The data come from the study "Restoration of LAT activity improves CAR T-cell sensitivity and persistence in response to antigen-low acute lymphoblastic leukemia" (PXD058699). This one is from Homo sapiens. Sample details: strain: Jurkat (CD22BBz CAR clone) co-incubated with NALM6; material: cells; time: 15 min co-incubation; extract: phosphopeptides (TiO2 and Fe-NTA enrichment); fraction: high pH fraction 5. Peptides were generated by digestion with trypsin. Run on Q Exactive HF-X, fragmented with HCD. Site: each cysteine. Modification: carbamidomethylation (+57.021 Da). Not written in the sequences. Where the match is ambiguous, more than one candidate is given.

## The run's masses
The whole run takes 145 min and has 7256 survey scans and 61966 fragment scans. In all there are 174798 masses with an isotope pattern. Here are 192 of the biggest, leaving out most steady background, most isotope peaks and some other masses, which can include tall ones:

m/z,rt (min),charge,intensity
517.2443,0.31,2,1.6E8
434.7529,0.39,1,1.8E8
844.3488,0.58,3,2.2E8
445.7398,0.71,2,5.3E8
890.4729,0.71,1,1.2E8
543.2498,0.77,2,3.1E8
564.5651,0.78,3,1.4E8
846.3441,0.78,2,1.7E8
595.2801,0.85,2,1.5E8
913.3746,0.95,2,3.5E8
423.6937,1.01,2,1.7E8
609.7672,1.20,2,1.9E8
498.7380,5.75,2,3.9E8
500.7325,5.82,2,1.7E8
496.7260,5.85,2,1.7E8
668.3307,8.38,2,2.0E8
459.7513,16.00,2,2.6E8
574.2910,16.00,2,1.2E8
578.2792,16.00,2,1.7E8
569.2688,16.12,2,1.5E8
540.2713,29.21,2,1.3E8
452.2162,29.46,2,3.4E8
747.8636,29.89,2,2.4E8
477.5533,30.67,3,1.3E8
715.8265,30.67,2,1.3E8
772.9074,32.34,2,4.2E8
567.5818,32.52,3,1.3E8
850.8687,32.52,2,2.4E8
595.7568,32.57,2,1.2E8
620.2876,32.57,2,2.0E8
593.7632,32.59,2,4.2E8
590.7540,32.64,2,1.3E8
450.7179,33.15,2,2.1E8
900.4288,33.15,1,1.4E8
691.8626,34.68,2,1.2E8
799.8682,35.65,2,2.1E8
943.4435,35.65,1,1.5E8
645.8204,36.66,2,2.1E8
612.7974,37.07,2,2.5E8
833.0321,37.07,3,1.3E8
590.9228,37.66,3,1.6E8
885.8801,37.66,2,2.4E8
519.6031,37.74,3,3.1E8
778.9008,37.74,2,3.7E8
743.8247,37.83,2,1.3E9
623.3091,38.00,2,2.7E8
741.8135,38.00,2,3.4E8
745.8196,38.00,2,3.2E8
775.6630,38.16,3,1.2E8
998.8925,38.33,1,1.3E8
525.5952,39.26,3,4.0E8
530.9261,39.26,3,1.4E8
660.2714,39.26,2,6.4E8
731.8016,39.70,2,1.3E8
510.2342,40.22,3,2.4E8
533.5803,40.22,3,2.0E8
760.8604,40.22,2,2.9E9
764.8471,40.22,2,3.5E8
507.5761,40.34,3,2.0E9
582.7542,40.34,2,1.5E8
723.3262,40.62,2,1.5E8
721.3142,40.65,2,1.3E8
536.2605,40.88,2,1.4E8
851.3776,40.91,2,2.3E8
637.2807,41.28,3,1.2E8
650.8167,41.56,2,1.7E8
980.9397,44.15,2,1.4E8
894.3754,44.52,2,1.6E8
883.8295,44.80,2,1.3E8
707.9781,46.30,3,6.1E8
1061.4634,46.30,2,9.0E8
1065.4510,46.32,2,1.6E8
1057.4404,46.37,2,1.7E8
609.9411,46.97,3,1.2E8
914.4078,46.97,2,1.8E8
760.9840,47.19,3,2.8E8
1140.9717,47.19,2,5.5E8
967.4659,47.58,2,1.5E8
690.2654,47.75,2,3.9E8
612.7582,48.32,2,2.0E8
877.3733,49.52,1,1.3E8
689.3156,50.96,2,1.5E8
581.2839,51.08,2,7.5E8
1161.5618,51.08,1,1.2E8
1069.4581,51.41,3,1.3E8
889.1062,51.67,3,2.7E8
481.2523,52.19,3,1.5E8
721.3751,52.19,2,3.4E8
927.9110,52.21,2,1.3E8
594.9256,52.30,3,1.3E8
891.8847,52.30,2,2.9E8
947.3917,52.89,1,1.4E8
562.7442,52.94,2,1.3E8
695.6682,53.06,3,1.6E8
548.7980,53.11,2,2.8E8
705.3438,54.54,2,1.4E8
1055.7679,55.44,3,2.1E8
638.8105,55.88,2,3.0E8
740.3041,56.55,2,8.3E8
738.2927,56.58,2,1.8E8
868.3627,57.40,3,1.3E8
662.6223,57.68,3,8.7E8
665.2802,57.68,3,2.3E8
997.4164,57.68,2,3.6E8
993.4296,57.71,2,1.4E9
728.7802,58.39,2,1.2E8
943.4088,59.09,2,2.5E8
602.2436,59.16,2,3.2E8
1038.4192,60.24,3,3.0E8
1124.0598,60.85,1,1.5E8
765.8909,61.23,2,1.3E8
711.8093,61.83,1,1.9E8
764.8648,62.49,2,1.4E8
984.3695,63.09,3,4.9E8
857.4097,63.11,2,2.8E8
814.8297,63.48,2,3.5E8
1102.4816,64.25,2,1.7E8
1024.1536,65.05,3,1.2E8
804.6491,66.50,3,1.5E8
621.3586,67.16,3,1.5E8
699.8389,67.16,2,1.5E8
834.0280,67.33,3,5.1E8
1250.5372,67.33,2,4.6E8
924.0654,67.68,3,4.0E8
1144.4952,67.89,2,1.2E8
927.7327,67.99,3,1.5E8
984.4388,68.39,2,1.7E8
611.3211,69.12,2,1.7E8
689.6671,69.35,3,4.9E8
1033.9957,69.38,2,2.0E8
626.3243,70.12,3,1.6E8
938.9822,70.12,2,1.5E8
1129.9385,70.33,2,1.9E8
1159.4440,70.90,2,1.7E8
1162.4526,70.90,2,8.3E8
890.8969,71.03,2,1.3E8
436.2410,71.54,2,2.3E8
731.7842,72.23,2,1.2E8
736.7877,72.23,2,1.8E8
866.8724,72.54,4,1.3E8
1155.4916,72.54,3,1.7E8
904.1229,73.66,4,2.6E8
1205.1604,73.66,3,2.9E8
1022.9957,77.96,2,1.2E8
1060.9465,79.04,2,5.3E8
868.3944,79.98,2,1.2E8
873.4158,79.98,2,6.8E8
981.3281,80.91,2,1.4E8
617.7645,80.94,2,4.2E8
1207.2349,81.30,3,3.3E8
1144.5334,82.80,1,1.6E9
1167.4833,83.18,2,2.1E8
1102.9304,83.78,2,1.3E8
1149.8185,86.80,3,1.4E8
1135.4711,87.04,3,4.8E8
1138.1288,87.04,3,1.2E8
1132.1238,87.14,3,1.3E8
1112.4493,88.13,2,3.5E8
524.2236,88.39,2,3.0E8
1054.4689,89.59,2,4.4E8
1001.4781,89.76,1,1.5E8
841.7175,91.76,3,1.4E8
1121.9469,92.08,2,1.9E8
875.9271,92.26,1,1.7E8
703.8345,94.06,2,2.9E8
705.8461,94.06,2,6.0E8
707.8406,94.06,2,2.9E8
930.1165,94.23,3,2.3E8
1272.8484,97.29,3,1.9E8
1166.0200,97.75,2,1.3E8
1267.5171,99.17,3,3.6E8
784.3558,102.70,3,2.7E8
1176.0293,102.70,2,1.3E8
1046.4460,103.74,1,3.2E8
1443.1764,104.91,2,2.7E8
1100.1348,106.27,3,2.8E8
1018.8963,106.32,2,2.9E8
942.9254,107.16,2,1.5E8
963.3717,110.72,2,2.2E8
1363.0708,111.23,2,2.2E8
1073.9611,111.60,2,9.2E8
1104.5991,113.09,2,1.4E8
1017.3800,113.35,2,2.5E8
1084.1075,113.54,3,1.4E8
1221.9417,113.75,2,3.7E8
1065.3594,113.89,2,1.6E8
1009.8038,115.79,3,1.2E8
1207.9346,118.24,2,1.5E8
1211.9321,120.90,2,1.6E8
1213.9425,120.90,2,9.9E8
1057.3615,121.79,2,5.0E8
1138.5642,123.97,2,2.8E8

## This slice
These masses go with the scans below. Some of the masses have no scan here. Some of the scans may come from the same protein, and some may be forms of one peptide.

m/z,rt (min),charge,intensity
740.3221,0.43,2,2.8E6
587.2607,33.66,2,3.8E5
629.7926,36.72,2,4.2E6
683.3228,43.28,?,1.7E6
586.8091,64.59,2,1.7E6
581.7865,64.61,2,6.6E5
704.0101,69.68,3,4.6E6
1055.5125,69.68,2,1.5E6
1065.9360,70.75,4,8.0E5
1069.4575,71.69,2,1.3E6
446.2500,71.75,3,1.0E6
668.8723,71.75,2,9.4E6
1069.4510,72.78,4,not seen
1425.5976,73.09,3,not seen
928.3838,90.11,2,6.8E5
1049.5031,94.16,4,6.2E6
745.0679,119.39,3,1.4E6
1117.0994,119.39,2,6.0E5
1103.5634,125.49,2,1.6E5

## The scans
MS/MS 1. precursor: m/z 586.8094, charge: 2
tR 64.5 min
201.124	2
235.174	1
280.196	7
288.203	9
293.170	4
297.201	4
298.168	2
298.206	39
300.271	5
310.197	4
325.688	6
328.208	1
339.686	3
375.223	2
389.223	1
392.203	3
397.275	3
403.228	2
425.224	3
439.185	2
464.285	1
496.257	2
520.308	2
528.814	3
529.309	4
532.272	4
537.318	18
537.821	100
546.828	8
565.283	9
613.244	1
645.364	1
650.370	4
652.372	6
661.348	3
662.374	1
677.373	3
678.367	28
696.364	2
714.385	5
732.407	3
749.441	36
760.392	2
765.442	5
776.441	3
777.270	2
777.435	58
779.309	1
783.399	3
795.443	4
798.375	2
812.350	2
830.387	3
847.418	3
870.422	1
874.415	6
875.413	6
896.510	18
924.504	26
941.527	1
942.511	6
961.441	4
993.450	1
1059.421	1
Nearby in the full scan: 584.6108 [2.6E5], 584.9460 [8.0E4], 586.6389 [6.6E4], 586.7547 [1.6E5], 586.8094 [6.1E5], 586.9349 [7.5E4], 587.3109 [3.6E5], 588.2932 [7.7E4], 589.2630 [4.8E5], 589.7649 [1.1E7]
Suggested sequence: FR[Label:13C(6)]DAS[Phospho]LVFK[Label:2H(4)] 0.99
Ion assignments: 298.206 (y2 +FK[Label:2H(4)]), 397.275 (y3 +V), 310.197 (b2 +FR[Label:13C(6)]), 425.224 (b3 +D), 496.257 (b4 +A), 875.413 (b7 +S[Phospho]LV), 280.196 (y2-H2O), 765.442 (y7-H3PO4), 464.285 (y8-H3PO4++), 293.170 (b2-NH3), 565.283 (b5-H3PO4), 678.367 (b6-H3PO4), 339.686 (b6-H3PO4++), 777.435 (b7-H3PO4), 389.223 (b7-H3PO4++), 924.504 (b8-H3PO4), 847.418 (a7), 537.821 (p-H3PO4++)

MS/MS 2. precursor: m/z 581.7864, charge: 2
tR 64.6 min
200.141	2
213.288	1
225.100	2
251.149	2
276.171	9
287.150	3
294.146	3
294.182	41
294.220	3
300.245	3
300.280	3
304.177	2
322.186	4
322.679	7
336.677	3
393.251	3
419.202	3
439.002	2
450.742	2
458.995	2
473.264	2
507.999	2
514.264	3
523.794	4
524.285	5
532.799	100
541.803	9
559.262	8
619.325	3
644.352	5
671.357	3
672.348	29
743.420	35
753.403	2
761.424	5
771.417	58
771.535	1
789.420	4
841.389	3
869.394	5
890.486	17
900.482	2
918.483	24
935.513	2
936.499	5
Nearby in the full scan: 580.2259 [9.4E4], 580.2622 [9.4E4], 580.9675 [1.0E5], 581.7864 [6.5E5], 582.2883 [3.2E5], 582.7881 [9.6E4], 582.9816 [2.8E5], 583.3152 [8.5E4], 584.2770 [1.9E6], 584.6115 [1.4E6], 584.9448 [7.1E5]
Suggested sequence: FRDAS[Phospho]LVFK 0.95
Ion assignments: 294.182 (y2 +FK), 393.251 (y3 +V), 304.177 (b2 +FR), 419.202 (b3 +D), 869.394 (b7), 276.171 (y2-H2O), 761.424 (y7-H3PO4), 841.389 (y7-H2O), 287.150 (b2-NH3), 559.262 (b5-H3PO4), 672.348 (b6-H3PO4), 336.677 (b6-H3PO4++), 771.417 (b7-H3PO4), 918.483 (b8-H3PO4), 532.799 (p-H3PO4++)

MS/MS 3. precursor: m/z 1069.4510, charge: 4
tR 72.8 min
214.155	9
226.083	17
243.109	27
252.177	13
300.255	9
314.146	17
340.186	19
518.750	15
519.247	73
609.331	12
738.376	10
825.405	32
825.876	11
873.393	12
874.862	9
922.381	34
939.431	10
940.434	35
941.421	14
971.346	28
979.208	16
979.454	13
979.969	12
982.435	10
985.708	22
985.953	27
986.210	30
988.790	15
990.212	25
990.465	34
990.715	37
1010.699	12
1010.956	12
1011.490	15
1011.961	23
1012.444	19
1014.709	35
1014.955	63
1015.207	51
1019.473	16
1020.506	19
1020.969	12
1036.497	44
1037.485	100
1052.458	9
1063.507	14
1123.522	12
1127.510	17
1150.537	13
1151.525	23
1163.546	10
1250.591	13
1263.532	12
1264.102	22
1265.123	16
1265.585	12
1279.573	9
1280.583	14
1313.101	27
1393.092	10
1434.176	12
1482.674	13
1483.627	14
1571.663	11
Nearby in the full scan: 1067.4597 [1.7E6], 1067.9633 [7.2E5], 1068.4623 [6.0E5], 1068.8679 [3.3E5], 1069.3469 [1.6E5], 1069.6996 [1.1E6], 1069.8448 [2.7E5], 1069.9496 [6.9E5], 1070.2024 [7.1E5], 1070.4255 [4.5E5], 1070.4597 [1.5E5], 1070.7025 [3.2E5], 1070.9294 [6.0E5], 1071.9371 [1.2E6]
Suggested sequence: NQATS[Phospho]ATSEK[Label:2H(4)]DNDDDQS[Phospho]DK[Label:2H(4)]GTYTIELENPNSEEVEAR[Label:13C(6)] 0.10 / NQATS[Phospho]ATS[Phospho]EK[Label:2H(4)]DNDDDQSDK[Label:2H(4)]GTYTIELENPNSEEVEAR[Label:13C(6)] 0.10 / NQATSATS[Phospho]EK[Label:2H(4)]DNDDDQS[Phospho]DK[Label:2H(4)]GTYTIELENPNSEEVEAR[Label:13C(6)] 0.05 / NQATS[Phospho]ATSEK[Label:2H(4)]DNDDDQSDK[Label:2H(4)]GTYT[Phospho]IELENPNSEEVEAR[Label:13C(6)] 0.05
The fragments leave the site open.
Ion assignments for the first candidate: 252.177 (y2 +AR[Label:13C(6)]), 609.331 (y5 +EVE), 738.376 (y6 +E), 825.405 (y7 +S), 939.431 (y8 +N), 1036.497 (y9 +P), 518.750 (y9++), 1150.537 (y10 +N), 1279.573 (y11 +E), 243.109 (b2 +NQ), 314.146 (b3 +A), 1019.473 (y9-NH3), 226.083 (b2-NH3), 1393.092 (b25-H3PO4++), 1280.583 (y11 M+1)

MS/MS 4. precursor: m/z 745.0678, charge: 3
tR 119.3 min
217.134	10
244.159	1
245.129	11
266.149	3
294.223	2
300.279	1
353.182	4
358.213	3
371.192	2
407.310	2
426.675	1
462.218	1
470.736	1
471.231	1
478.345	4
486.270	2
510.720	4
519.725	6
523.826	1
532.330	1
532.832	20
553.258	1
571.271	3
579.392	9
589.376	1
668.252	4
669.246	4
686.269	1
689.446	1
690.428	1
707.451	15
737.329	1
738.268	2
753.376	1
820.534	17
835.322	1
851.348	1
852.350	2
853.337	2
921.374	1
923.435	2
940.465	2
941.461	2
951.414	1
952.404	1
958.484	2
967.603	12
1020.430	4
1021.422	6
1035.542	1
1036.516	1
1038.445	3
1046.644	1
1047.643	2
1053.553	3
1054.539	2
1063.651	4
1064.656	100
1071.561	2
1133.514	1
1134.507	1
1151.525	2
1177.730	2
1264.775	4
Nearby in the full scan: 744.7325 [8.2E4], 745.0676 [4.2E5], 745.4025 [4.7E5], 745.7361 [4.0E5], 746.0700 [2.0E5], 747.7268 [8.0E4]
Suggested sequence: QK[Label:2H(4)]S[Phospho]EEPSVSIPFLQTALLR[Label:13C(6)] 0.99
Ion assignments: 294.223 (y2 +LR[Label:13C(6)]), 407.310 (y3 +L), 478.345 (y4 +A), 579.392 (y5 +T), 707.451 (y6 +Q), 820.534 (y7 +L), 967.603 (y8 +F), 1064.656 (y9 +P), 532.832 (y9++), 1177.730 (y10 +I), 589.376 (y10++), 1264.775 (y11 +S), 686.269 (b5), 689.446 (y6-H2O), 690.428 (y6-NH3), 1046.644 (y9-H2O), 523.826 (y9-H2O++), 244.159 (b2-NH3), 669.246 (b5-NH3), 852.350 (b7-H2O), 426.675 (b7-H2O++), 951.414 (b8-H2O), 952.404 (b8-NH3), 958.484 (b9-H3PO4), 1038.445 (b9-H2O), 519.725 (b9-H2O++), 1071.561 (b10-H3PO4), 1151.525 (b10-H2O), 217.134 (int PF-CO), 245.129 (int PF), 358.213 (int IPF), 371.192 (int PSVS), 486.270 (int PFLQ)

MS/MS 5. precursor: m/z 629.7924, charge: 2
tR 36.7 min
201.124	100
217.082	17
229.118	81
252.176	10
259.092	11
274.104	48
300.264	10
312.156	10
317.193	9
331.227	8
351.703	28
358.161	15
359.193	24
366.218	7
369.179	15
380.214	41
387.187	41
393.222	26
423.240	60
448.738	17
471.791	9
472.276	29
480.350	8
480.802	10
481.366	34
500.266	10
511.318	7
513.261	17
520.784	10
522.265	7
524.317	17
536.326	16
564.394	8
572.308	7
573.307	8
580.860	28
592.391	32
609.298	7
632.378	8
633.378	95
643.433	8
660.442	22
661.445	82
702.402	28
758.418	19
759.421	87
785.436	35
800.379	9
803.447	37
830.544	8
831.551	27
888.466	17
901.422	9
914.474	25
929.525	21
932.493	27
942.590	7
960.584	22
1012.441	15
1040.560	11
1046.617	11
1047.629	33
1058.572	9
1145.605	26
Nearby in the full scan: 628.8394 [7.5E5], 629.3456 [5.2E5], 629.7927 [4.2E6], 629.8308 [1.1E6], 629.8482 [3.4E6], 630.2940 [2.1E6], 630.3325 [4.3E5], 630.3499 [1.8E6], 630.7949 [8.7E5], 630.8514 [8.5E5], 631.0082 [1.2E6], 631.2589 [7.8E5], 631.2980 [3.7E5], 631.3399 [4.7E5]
Suggested sequence: VEETS[Phospho]PLGNAR[Label:13C(6)] 0.99
Ion assignments: 252.176 (y2 +AR[Label:13C(6)]), 366.218 (y3 +N), 423.240 (y4 +G), 536.326 (y5 +L), 633.378 (y6 +P), 317.193 (y6++), 800.379 (y7 +S[Phospho]), 901.422 (y8 +T), 229.118 (b2 +VE), 358.161 (b3 +E), 702.402 (y7-H3PO4), 351.703 (y7-H3PO4++), 803.447 (y8-H3PO4), 932.493 (y9-H3PO4), 201.124 (a2)

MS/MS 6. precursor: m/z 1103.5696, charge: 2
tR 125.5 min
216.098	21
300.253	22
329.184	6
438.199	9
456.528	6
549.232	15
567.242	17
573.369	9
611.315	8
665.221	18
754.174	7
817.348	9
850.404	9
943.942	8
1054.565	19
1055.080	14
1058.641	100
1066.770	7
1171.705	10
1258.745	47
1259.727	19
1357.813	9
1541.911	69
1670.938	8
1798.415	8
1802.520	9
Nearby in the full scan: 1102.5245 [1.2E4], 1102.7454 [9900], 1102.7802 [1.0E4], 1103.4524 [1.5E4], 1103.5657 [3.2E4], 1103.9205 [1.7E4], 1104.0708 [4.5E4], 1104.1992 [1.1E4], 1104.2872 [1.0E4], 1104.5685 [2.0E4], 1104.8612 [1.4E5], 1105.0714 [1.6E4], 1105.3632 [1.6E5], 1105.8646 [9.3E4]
Suggested sequence: [Gln->pyro-Glu]-QKS[Phospho]EEPSVSIPFLQTALLR 0.90
Ion assignments: 573.369 (y5), 1058.641 (y9), 1171.705 (y10 +I), 1258.745 (y11 +S), 1357.813 (y12 +V), 1541.911 (y14 +PS), 1670.938 (y15 +E), 665.221 (b5), 438.199 (b4-H3PO4), 567.242 (b5-H3PO4), 850.404 (b8-H3PO4), 1054.565 (p-H3PO4++)

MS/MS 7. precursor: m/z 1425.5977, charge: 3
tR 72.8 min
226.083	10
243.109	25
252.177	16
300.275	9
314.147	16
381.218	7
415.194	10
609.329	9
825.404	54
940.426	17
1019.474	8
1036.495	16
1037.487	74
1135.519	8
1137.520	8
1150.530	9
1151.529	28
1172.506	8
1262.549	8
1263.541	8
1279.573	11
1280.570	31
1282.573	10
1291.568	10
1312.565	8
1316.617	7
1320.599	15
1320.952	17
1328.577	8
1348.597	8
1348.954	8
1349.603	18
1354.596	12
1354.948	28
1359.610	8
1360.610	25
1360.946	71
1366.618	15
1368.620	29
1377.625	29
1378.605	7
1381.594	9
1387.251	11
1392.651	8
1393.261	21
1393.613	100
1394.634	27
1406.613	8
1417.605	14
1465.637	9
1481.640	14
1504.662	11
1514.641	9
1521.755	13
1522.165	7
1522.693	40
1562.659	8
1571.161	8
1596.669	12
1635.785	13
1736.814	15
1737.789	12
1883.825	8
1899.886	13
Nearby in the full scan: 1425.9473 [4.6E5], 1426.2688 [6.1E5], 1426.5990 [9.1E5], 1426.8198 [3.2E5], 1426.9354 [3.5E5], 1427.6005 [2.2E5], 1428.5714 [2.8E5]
Suggested sequence: NQATSATSEK[Label:2H(4)]DNDDDQS[Phospho]DK[Label:2H(4)]GTYT[Phospho]IELENPNSEEVEAR[Label:13C(6)] 0.25 / NQATSATSEK[Label:2H(4)]DNDDDQS[Phospho]DK[Label:2H(4)]GT[Phospho]YTIELENPNSEEVEAR[Label:13C(6)] 0.20 / NQATSATSEK[Label:2H(4)]DNDDDQS[Phospho]DK[Label:2H(4)]GTY[Phospho]TIELENPNSEEVEAR[Label:13C(6)] 0.10 / NQATSATSEK[Label:2H(4)]DNDDDQSDK[Label:2H(4)]GT[Phospho]YT[Phospho]IELENPNSEEVEAR[Label:13C(6)] 0.10
The fragments leave the site open.
Ion assignments for the first candidate: 252.177 (y2 +AR[Label:13C(6)]), 381.218 (y3 +E), 609.329 (y5 +EV), 825.404 (y7 +SE), 1036.495 (y9 +PN), 1150.530 (y10 +N), 1279.573 (y11 +E), 1392.651 (y12 +L), 243.109 (b2 +NQ), 314.147 (b3 +A), 415.194 (b4 +T), 1137.520 (b11), 1366.618 (b13 +ND), 1481.640 (b14 +D), 1596.669 (b15 +D), 1019.474 (y9-NH3), 1262.549 (y11-NH3), 1504.662 (y13-NH3), 226.083 (b2-NH3), 1348.597 (b13-H2O), 1328.577 (b24-H3PO4++), 1571.161 (b28-H3PO4++)

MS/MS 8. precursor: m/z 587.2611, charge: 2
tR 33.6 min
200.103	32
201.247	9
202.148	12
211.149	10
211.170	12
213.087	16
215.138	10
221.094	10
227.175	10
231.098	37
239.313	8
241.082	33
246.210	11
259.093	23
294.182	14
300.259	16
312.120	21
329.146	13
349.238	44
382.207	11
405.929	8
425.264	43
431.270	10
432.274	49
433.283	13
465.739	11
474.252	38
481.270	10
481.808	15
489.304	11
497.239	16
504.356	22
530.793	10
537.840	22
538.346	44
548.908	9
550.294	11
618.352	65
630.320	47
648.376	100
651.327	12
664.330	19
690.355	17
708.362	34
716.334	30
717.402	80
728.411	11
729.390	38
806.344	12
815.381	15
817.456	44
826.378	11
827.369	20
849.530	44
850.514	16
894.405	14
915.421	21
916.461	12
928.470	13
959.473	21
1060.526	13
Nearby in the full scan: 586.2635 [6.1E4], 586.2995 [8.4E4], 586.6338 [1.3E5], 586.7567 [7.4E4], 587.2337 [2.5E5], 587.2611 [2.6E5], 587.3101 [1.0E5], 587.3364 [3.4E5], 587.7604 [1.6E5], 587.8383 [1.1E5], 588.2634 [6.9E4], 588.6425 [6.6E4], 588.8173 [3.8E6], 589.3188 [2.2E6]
Suggested sequence: EEAQWT[Phospho]PTK[Label:2H(4)] 0.99
Ion assignments: 349.238 (y3 +PTK[Label:2H(4)]), 716.334 (y5 +WT[Phospho]), 915.421 (y7 +AQ), 259.093 (b2 +EE), 432.274 (y4-H3PO4), 618.352 (y5-H3PO4), 826.378 (y6-H2O), 827.369 (y6-NH3), 817.456 (y7-H3PO4), 241.082 (b2-H2O), 312.120 (b3-H2O), 231.098 (a2), 329.146 (int EAQ)

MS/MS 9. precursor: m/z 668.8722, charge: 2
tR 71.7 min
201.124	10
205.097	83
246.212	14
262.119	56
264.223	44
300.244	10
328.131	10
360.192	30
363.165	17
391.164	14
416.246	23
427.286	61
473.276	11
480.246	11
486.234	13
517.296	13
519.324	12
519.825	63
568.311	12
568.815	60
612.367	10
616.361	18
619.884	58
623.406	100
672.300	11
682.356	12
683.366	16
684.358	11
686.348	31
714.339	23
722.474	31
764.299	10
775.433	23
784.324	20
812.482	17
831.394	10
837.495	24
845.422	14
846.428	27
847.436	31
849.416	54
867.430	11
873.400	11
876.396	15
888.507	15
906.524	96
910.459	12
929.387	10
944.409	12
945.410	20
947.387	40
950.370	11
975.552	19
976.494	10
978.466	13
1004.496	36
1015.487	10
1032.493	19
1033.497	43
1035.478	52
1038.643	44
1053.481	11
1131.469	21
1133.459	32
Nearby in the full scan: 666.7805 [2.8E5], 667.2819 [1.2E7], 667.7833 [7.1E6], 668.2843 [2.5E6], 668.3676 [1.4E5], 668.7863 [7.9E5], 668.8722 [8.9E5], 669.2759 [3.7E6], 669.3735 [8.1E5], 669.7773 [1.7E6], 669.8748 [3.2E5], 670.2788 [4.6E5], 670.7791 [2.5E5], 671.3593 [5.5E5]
Suggested sequence: SIK[Label:2H(4)]S[Phospho]DVPVYLK[Label:2H(4)] 0.99
Ion assignments: 264.223 (y2 +LK[Label:2H(4)]), 427.286 (y3 +Y), 623.406 (y5 +PV), 722.474 (y6 +V), 837.495 (y7 +D), 1004.496 (y8 +S[Phospho]), 568.815 (y9++ +K[Label:2H(4)]), 201.124 (b2 +SI), 714.339 (b6), 910.459 (b8 +PV), 246.212 (y2-H2O), 906.524 (y8-H3PO4), 1038.643 (y9-H3PO4), 519.825 (y9-H3PO4++), 517.296 (b5-H3PO4), 616.361 (b6-H3PO4), 812.482 (b8-H3PO4), 975.552 (b9-H3PO4), 686.348 (a6), 619.884 (p-H3PO4++), 360.192 (int PVY), 473.276 (int PVYL)

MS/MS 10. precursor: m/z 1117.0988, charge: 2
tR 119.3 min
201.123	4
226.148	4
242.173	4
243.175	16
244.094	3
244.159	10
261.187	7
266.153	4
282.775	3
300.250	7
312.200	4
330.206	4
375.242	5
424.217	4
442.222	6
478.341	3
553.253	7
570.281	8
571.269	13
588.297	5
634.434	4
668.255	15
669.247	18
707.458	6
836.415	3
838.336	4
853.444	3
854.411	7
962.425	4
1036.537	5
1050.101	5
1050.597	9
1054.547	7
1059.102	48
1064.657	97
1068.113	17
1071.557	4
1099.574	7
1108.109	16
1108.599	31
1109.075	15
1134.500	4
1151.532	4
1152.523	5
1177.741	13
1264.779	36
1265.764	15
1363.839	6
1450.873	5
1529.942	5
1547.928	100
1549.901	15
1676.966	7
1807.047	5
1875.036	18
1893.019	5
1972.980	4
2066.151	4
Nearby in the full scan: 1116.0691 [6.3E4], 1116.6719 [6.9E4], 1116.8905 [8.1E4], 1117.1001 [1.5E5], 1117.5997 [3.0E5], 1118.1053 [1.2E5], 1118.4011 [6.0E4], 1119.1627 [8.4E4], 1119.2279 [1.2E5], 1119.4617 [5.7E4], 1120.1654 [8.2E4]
The same neutral mass as scan 4, in a different charge state and at about the same time. Shared peaks include that scan's y4, y6, y9, y10 and y11.
Suggested sequence: QK[Label:2H(4)]S[Phospho]EEPSVSIPFLQTALLR[Label:13C(6)] 0.99
Ion assignments: 478.341 (y4), 707.458 (y6 +QT), 1064.657 (y9 +PFL), 1177.741 (y10 +I), 1264.779 (y11 +S), 1363.839 (y12 +V), 1450.873 (y13 +S), 1547.928 (y14 +P), 1676.966 (y15 +E), 261.187 (b2 +QK[Label:2H(4)]), 1875.036 (y17-H3PO4), 243.175 (b2-H2O), 244.159 (b2-NH3), 330.206 (b3-H3PO4), 588.297 (b5-H3PO4), 668.255 (b5-H2O), 669.247 (b5-NH3), 1071.557 (b10-H3PO4), 1151.532 (b10-H2O), 1152.523 (b10-NH3), 1068.113 (p-H3PO4++), 1108.109 (p-H2O++), 1108.599 (p-NH3++), 201.123 (int SI)

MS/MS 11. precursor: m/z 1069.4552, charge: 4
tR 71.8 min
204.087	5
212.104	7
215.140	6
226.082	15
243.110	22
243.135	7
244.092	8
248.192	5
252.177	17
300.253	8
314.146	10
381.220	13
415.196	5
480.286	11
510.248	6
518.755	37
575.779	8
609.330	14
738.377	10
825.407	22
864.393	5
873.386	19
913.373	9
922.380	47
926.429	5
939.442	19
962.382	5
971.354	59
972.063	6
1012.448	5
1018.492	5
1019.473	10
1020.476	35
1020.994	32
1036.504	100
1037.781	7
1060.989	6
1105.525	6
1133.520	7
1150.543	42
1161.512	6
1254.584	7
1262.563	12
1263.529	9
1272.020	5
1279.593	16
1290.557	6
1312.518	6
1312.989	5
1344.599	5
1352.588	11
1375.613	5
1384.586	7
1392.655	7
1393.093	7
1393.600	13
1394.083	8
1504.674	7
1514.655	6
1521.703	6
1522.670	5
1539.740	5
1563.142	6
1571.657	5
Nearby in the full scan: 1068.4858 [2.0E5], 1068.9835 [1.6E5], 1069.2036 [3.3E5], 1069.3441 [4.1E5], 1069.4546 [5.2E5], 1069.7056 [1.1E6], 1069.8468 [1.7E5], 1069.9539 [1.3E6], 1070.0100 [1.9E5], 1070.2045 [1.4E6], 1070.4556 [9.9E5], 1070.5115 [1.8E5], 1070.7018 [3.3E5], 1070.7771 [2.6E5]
Suggested sequence: NQATS[Phospho]ATSEK[Label:2H(4)]DNDDDQS[Phospho]DK[Label:2H(4)]GTYTIELENPNSEEVEAR[Label:13C(6)] 0.10 / NQATSATS[Phospho]EK[Label:2H(4)]DNDDDQS[Phospho]DK[Label:2H(4)]GTYTIELENPNSEEVEAR[Label:13C(6)] 0.10 / NQATS[Phospho]ATS[Phospho]EK[Label:2H(4)]DNDDDQSDK[Label:2H(4)]GTYTIELENPNSEEVEAR[Label:13C(6)] 0.10 / NQATSAT[Phospho]SEK[Label:2H(4)]DNDDDQS[Phospho]DK[Label:2H(4)]GTYTIELENPNSEEVEAR[Label:13C(6)] 0.05
The fragments leave the site open.
Ion assignments for the first candidate: 252.177 (y2 +AR[Label:13C(6)]), 381.220 (y3 +E), 480.286 (y4 +V), 609.330 (y5 +E), 738.377 (y6 +E), 825.407 (y7 +S), 939.442 (y8 +N), 1036.504 (y9 +P), 518.755 (y9++), 1150.543 (y10 +N), 575.779 (y10++), 1279.593 (y11 +E), 1392.655 (y12 +L), 1521.703 (y13 +E), 243.110 (b2 +NQ), 314.146 (b3 +A), 415.196 (b4 +T), 1563.142 (b27++), 1018.492 (y9-H2O), 1019.473 (y9-NH3), 510.248 (y9-NH3++), 1133.520 (y10-NH3), 1262.563 (y11-NH3), 1504.674 (y13-NH3), 1020.476 (y18-NH3++), 226.082 (b2-NH3), 1272.020 (b23-H3PO4++), 1312.518 (b23-NH3++), 1393.093 (b25-H3PO4++), 212.104 (int NP), 215.140 (int TI), 243.135 (int IE), 244.092 (int DQ), 1393.600 (b25-H3PO4++ M+1)

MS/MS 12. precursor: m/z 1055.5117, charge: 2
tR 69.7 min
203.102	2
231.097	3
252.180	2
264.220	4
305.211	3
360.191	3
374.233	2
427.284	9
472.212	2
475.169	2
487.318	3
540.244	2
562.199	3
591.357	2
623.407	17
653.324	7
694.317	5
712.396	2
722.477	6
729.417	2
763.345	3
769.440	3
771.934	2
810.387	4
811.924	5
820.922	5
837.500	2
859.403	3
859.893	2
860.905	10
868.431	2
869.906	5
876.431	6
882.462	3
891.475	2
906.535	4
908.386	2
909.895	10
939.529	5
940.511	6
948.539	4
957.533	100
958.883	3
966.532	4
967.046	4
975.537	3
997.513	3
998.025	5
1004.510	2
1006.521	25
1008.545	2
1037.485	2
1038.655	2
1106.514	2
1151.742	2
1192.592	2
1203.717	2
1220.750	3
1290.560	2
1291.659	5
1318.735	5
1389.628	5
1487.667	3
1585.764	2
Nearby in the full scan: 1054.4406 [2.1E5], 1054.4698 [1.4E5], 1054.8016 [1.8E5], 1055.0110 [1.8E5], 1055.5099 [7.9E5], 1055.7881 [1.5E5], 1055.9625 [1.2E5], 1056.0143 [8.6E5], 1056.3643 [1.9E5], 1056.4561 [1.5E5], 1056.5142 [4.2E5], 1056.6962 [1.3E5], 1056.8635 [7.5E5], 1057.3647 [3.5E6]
Compared with scan 9, the neutral mass is about 773.28 Da heavier. Recurring here: that scan's y2, y3, y5, y6, y7 and y8.
Suggested sequence: TEEDSK[Label:2H(4)]S[Phospho]IK[Label:2H(4)]S[Phospho]DVPVYLK[Label:2H(4)] 0.99
Ion assignments: 264.220 (y2 +LK[Label:2H(4)]), 427.284 (y3 +Y), 623.407 (y5 +PV), 722.477 (y6 +V), 837.500 (y7 +D), 1004.510 (y8 +S[Phospho]), 231.097 (b2 +TE), 475.169 (b4 +ED), 562.199 (b5 +S), 694.317 (b6 +K[Label:2H(4)]), 1106.514 (b9 +S[Phospho]IK[Label:2H(4)]), 906.535 (y8-H3PO4), 1038.655 (y9-H3PO4), 1151.742 (y10-H3PO4), 1318.735 (y11-H3PO4), 769.440 (y13-H3PO4++), 891.475 (y15-H3PO4++), 763.345 (b7-H3PO4), 876.431 (b8-H3PO4), 1008.545 (b9-H3PO4), 1290.560 (b11-H3PO4), 1389.628 (b12-H3PO4), 1585.764 (b14-H3PO4), 203.102 (a2), 1006.521 (p-H3PO4++), 360.191 (int PVY)

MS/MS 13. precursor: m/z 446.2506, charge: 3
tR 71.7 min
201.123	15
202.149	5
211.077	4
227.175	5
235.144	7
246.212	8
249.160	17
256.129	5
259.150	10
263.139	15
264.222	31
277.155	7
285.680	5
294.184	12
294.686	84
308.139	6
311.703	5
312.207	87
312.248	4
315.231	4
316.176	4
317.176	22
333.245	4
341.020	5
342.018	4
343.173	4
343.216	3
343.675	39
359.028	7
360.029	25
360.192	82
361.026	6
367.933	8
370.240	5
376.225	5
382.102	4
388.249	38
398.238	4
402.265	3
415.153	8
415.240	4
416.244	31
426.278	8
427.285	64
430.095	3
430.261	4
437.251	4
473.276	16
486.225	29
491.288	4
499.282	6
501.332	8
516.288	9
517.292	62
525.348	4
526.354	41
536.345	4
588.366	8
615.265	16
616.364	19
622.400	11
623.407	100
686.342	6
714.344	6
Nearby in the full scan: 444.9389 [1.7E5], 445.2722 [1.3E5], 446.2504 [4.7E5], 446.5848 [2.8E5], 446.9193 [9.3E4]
Same neutral mass as scan 9, in a different charge state and at about the same time. Shared peaks include scan 9's b2, b6, y2, y3 and y5.
Suggested sequence: SIK[Label:2H(4)]S[Phospho]DVPVYLK[Label:2H(4)] 0.95
Ion assignments: 264.222 (y2 +LK[Label:2H(4)]), 427.285 (y3 +Y), 526.354 (y4 +V), 623.407 (y5 +P), 312.207 (y5++), 201.123 (b2 +SI), 333.245 (b3 +K[Label:2H(4)]), 615.265 (b5 +S[Phospho]D), 308.139 (b5++), 714.344 (b6 +V), 246.212 (y2-H2O), 315.231 (b3-H2O), 402.265 (b4-H3PO4), 517.292 (b5-H3PO4), 259.150 (b5-H3PO4++), 616.364 (b6-H3PO4), 686.342 (a6), 235.144 (int VY-CO), 249.160 (int YL-CO), 263.139 (int VY), 277.155 (int YL), 360.192 (int PVY), 376.225 (int VYL), 382.102 (int S[Phospho]DV), 415.153 (int K[Label:2H(4)]S[Phospho]D), 473.276 (int PVYL)

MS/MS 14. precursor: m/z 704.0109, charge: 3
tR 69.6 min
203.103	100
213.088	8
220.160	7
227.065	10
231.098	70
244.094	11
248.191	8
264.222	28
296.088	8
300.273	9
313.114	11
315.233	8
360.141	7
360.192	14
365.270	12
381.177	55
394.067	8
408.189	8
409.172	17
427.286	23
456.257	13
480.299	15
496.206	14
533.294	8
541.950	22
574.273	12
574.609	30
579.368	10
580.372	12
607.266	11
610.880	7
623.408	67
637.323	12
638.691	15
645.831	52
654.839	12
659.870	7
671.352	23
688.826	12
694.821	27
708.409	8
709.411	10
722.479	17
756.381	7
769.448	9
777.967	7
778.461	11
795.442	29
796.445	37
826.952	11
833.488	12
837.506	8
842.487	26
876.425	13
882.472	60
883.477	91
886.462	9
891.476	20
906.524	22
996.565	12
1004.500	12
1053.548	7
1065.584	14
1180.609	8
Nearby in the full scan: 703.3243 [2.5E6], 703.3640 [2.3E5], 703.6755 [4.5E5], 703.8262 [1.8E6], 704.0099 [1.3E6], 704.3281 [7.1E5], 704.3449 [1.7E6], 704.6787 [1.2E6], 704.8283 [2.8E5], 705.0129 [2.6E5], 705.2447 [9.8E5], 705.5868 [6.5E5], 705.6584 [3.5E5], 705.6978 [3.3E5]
Same neutral mass as scan 12, in a different charge state and at about the same time. The peaks in common include that scan's b2, y2, y3, y5, y6, y7 and y8.
Suggested sequence: TEEDSK[Label:2H(4)]S[Phospho]IK[Label:2H(4)]S[Phospho]DVPVYLK[Label:2H(4)] 0.90 / TEEDS[Phospho]K[Label:2H(4)]SIK[Label:2H(4)]S[Phospho]DVPVYLK[Label:2H(4)] 0.05
The fragments leave the site open.
Ion assignments for the first candidate: 264.222 (y2 +LK[Label:2H(4)]), 427.286 (y3 +Y), 623.408 (y5 +PV), 722.479 (y6 +V), 837.506 (y7 +D), 1004.500 (y8 +S[Phospho]), 231.098 (b2 +TE), 360.141 (b3 +E), 906.524 (y8-H3PO4), 659.870 (y11-H3PO4++), 769.448 (y13-H3PO4++), 826.952 (y14-H3PO4++), 891.476 (y15-H3PO4++), 213.088 (b2-H2O), 876.425 (b8-H3PO4), 203.103 (a2), 671.352 (p-H3PO4+++), 360.192 (int PVY)

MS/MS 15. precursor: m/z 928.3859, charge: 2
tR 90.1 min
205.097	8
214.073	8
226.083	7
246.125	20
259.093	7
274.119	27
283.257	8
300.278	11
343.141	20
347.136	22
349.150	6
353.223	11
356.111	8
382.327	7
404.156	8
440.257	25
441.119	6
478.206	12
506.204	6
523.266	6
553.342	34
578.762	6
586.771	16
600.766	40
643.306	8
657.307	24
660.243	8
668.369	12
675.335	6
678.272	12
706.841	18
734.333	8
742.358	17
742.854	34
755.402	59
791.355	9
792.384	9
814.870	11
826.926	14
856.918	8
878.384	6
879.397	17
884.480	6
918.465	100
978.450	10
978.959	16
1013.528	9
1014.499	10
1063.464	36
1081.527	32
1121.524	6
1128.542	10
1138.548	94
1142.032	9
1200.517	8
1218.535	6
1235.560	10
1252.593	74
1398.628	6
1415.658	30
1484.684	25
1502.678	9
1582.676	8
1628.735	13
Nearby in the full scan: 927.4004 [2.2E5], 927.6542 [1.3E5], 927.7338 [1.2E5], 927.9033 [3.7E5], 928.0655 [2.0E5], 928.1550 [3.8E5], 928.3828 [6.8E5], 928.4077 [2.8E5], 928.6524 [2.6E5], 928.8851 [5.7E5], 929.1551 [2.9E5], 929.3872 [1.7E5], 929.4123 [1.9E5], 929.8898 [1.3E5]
Suggested sequence: SWS[Phospho]YNGYYSDLSTAR[Label:13C(6)] 0.98
Ion assignments: 353.223 (y3 +TAR[Label:13C(6)]), 440.257 (y4 +S), 553.342 (y5 +L), 668.369 (y6 +D), 755.402 (y7 +S), 918.465 (y8 +Y), 1081.527 (y9 +Y), 1138.548 (y10 +G), 1252.593 (y11 +N), 1415.658 (y12 +Y), 274.119 (b2 +SW), 441.119 (b3 +S[Phospho]), 1121.524 (y10-NH3), 1235.560 (y11-NH3), 1398.628 (y12-NH3), 1484.684 (y13-H3PO4), 343.141 (b3-H3PO4), 506.204 (b4-H3PO4), 246.125 (a2), 879.397 (p-H3PO4++)

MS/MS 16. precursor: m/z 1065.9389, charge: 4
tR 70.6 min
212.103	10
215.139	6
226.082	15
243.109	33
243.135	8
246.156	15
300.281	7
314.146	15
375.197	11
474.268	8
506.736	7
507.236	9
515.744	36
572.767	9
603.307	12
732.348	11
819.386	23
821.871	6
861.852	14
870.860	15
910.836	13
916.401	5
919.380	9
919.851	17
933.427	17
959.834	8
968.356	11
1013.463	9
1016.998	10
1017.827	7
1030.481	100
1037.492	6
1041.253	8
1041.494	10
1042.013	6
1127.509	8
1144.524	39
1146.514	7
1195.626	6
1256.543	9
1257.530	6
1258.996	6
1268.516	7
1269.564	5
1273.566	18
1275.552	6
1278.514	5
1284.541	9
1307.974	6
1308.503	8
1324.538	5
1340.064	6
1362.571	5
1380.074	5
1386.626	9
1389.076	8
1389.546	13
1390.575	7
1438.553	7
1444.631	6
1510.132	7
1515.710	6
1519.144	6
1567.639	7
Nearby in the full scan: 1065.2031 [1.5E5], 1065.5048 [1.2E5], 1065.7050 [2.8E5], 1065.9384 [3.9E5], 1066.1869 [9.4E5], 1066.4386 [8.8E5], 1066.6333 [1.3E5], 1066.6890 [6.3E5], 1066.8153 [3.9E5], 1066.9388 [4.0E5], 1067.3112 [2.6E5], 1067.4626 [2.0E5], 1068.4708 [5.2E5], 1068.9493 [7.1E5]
Suggested sequence: NQATS[Phospho]ATSEKDNDDDQS[Phospho]DKGTYTIELENPNSEEVEAR 0.10 / NQATS[Phospho]ATS[Phospho]EKDNDDDQSDKGTYTIELENPNSEEVEAR 0.10 / NQATSATS[Phospho]EKDNDDDQS[Phospho]DKGTYTIELENPNSEEVEAR 0.10 / NQATSATSEKDNDDDQS[Phospho]DKGT[Phospho]YTIELENPNSEEVEAR 0.05
The fragments leave the site open.
Ion assignments for the first candidate: 246.156 (y2 +AR), 375.197 (y3 +E), 474.268 (y4 +V), 603.307 (y5 +E), 732.348 (y6 +E), 819.386 (y7 +S), 933.427 (y8 +N), 1030.481 (y9 +P), 515.744 (y9++), 1144.524 (y10 +N), 572.767 (y10++), 1273.566 (y11 +E), 243.109 (b2 +NQ), 314.146 (b3 +A), 916.401 (y8-NH3), 1013.463 (y9-NH3), 506.736 (y9-H2O++), 507.236 (y9-NH3++), 1256.543 (y11-NH3), 226.082 (b2-NH3), 1307.974 (b23-H2O++), 1324.538 (b24-H3PO4++), 1510.132 (b27-H3PO4++), 212.103 (int NP), 215.139 (int TI), 243.135 (int IE)

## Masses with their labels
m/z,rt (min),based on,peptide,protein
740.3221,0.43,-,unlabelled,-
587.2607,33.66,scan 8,EEAQWT[Phospho]PTK[Label:2H(4)],CEP170
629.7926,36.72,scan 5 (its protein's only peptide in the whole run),VEETS[Phospho]PLGNAR[Label:13C(6)],NKTR (rests on one peptide)
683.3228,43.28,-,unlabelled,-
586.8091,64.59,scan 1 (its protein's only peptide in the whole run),FR[Label:13C(6)]DAS[Phospho]LVFK[Label:2H(4)],ABCE1 (rests on one peptide)
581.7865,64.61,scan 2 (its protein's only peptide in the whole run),FRDAS[Phospho]LVFK,ABCE1 (rests on one peptide)
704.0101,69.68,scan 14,TEEDSK[Label:2H(4)]S[Phospho]IK[Label:2H(4)]S[Phospho]DVPVYLK[Label:2H(4)] (site uncertain),CEP170
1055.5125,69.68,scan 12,TEEDSK[Label:2H(4)]S[Phospho]IK[Label:2H(4)]S[Phospho]DVPVYLK[Label:2H(4)],CEP170
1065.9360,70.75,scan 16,NQATS[Phospho]ATSEKDNDDDQS[Phospho]DKGTYTIELENPNSEEVEAR (only a guess),"CEP170, if the peptide is right"
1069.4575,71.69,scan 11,NQATS[Phospho]ATSEK[Label:2H(4)]DNDDDQS[Phospho]DK[Label:2H(4)]GTYTIELENPNSEEVEAR[Label:13C(6)] (only a guess),"CEP170, if the peptide is right"
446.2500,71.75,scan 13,SIK[Label:2H(4)]S[Phospho]DVPVYLK[Label:2H(4)],CEP170
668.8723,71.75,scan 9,SIK[Label:2H(4)]S[Phospho]DVPVYLK[Label:2H(4)],CEP170
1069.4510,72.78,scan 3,NQATS[Phospho]ATSEK[Label:2H(4)]DNDDDQS[Phospho]DK[Label:2H(4)]GTYTIELENPNSEEVEAR[Label:13C(6)] (only a guess),"CEP170, if the peptide is right"
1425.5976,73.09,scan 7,NQATSATSEK[Label:2H(4)]DNDDDQS[Phospho]DK[Label:2H(4)]GTYT[Phospho]IELENPNSEEVEAR[Label:13C(6)] (only a guess),"CEP170, if the peptide is right"
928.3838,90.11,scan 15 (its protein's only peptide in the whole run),SWS[Phospho]YNGYYSDLSTAR[Label:13C(6)],NKTR (rests on one peptide)
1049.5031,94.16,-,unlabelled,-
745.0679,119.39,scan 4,QK[Label:2H(4)]S[Phospho]EEPSVSIPFLQTALLR[Label:13C(6)],CEP170
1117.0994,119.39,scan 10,QK[Label:2H(4)]S[Phospho]EEPSVSIPFLQTALLR[Label:13C(6)],CEP170
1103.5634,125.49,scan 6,[Gln->pyro-Glu]-QKS[Phospho]EEPSVSIPFLQTALLR,CEP170

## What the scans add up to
- Scans 4, 6, 8, 9, 10, 12, 13 and 14: 4 peptides of Centrosomal protein of 170 kDa (CEP170, Q5SW79). These scans cover residues 350-366, 444-462 and 755-763 of its 1584 residues. Scans 3, 7, 11 and 16 may belong here too.
- Scans 5 and 15: 2 peptides of NK-tumor recognition protein (NKTR, P30414). These scans cover residues 408-422 and 1142-1152 of its 1462 residues.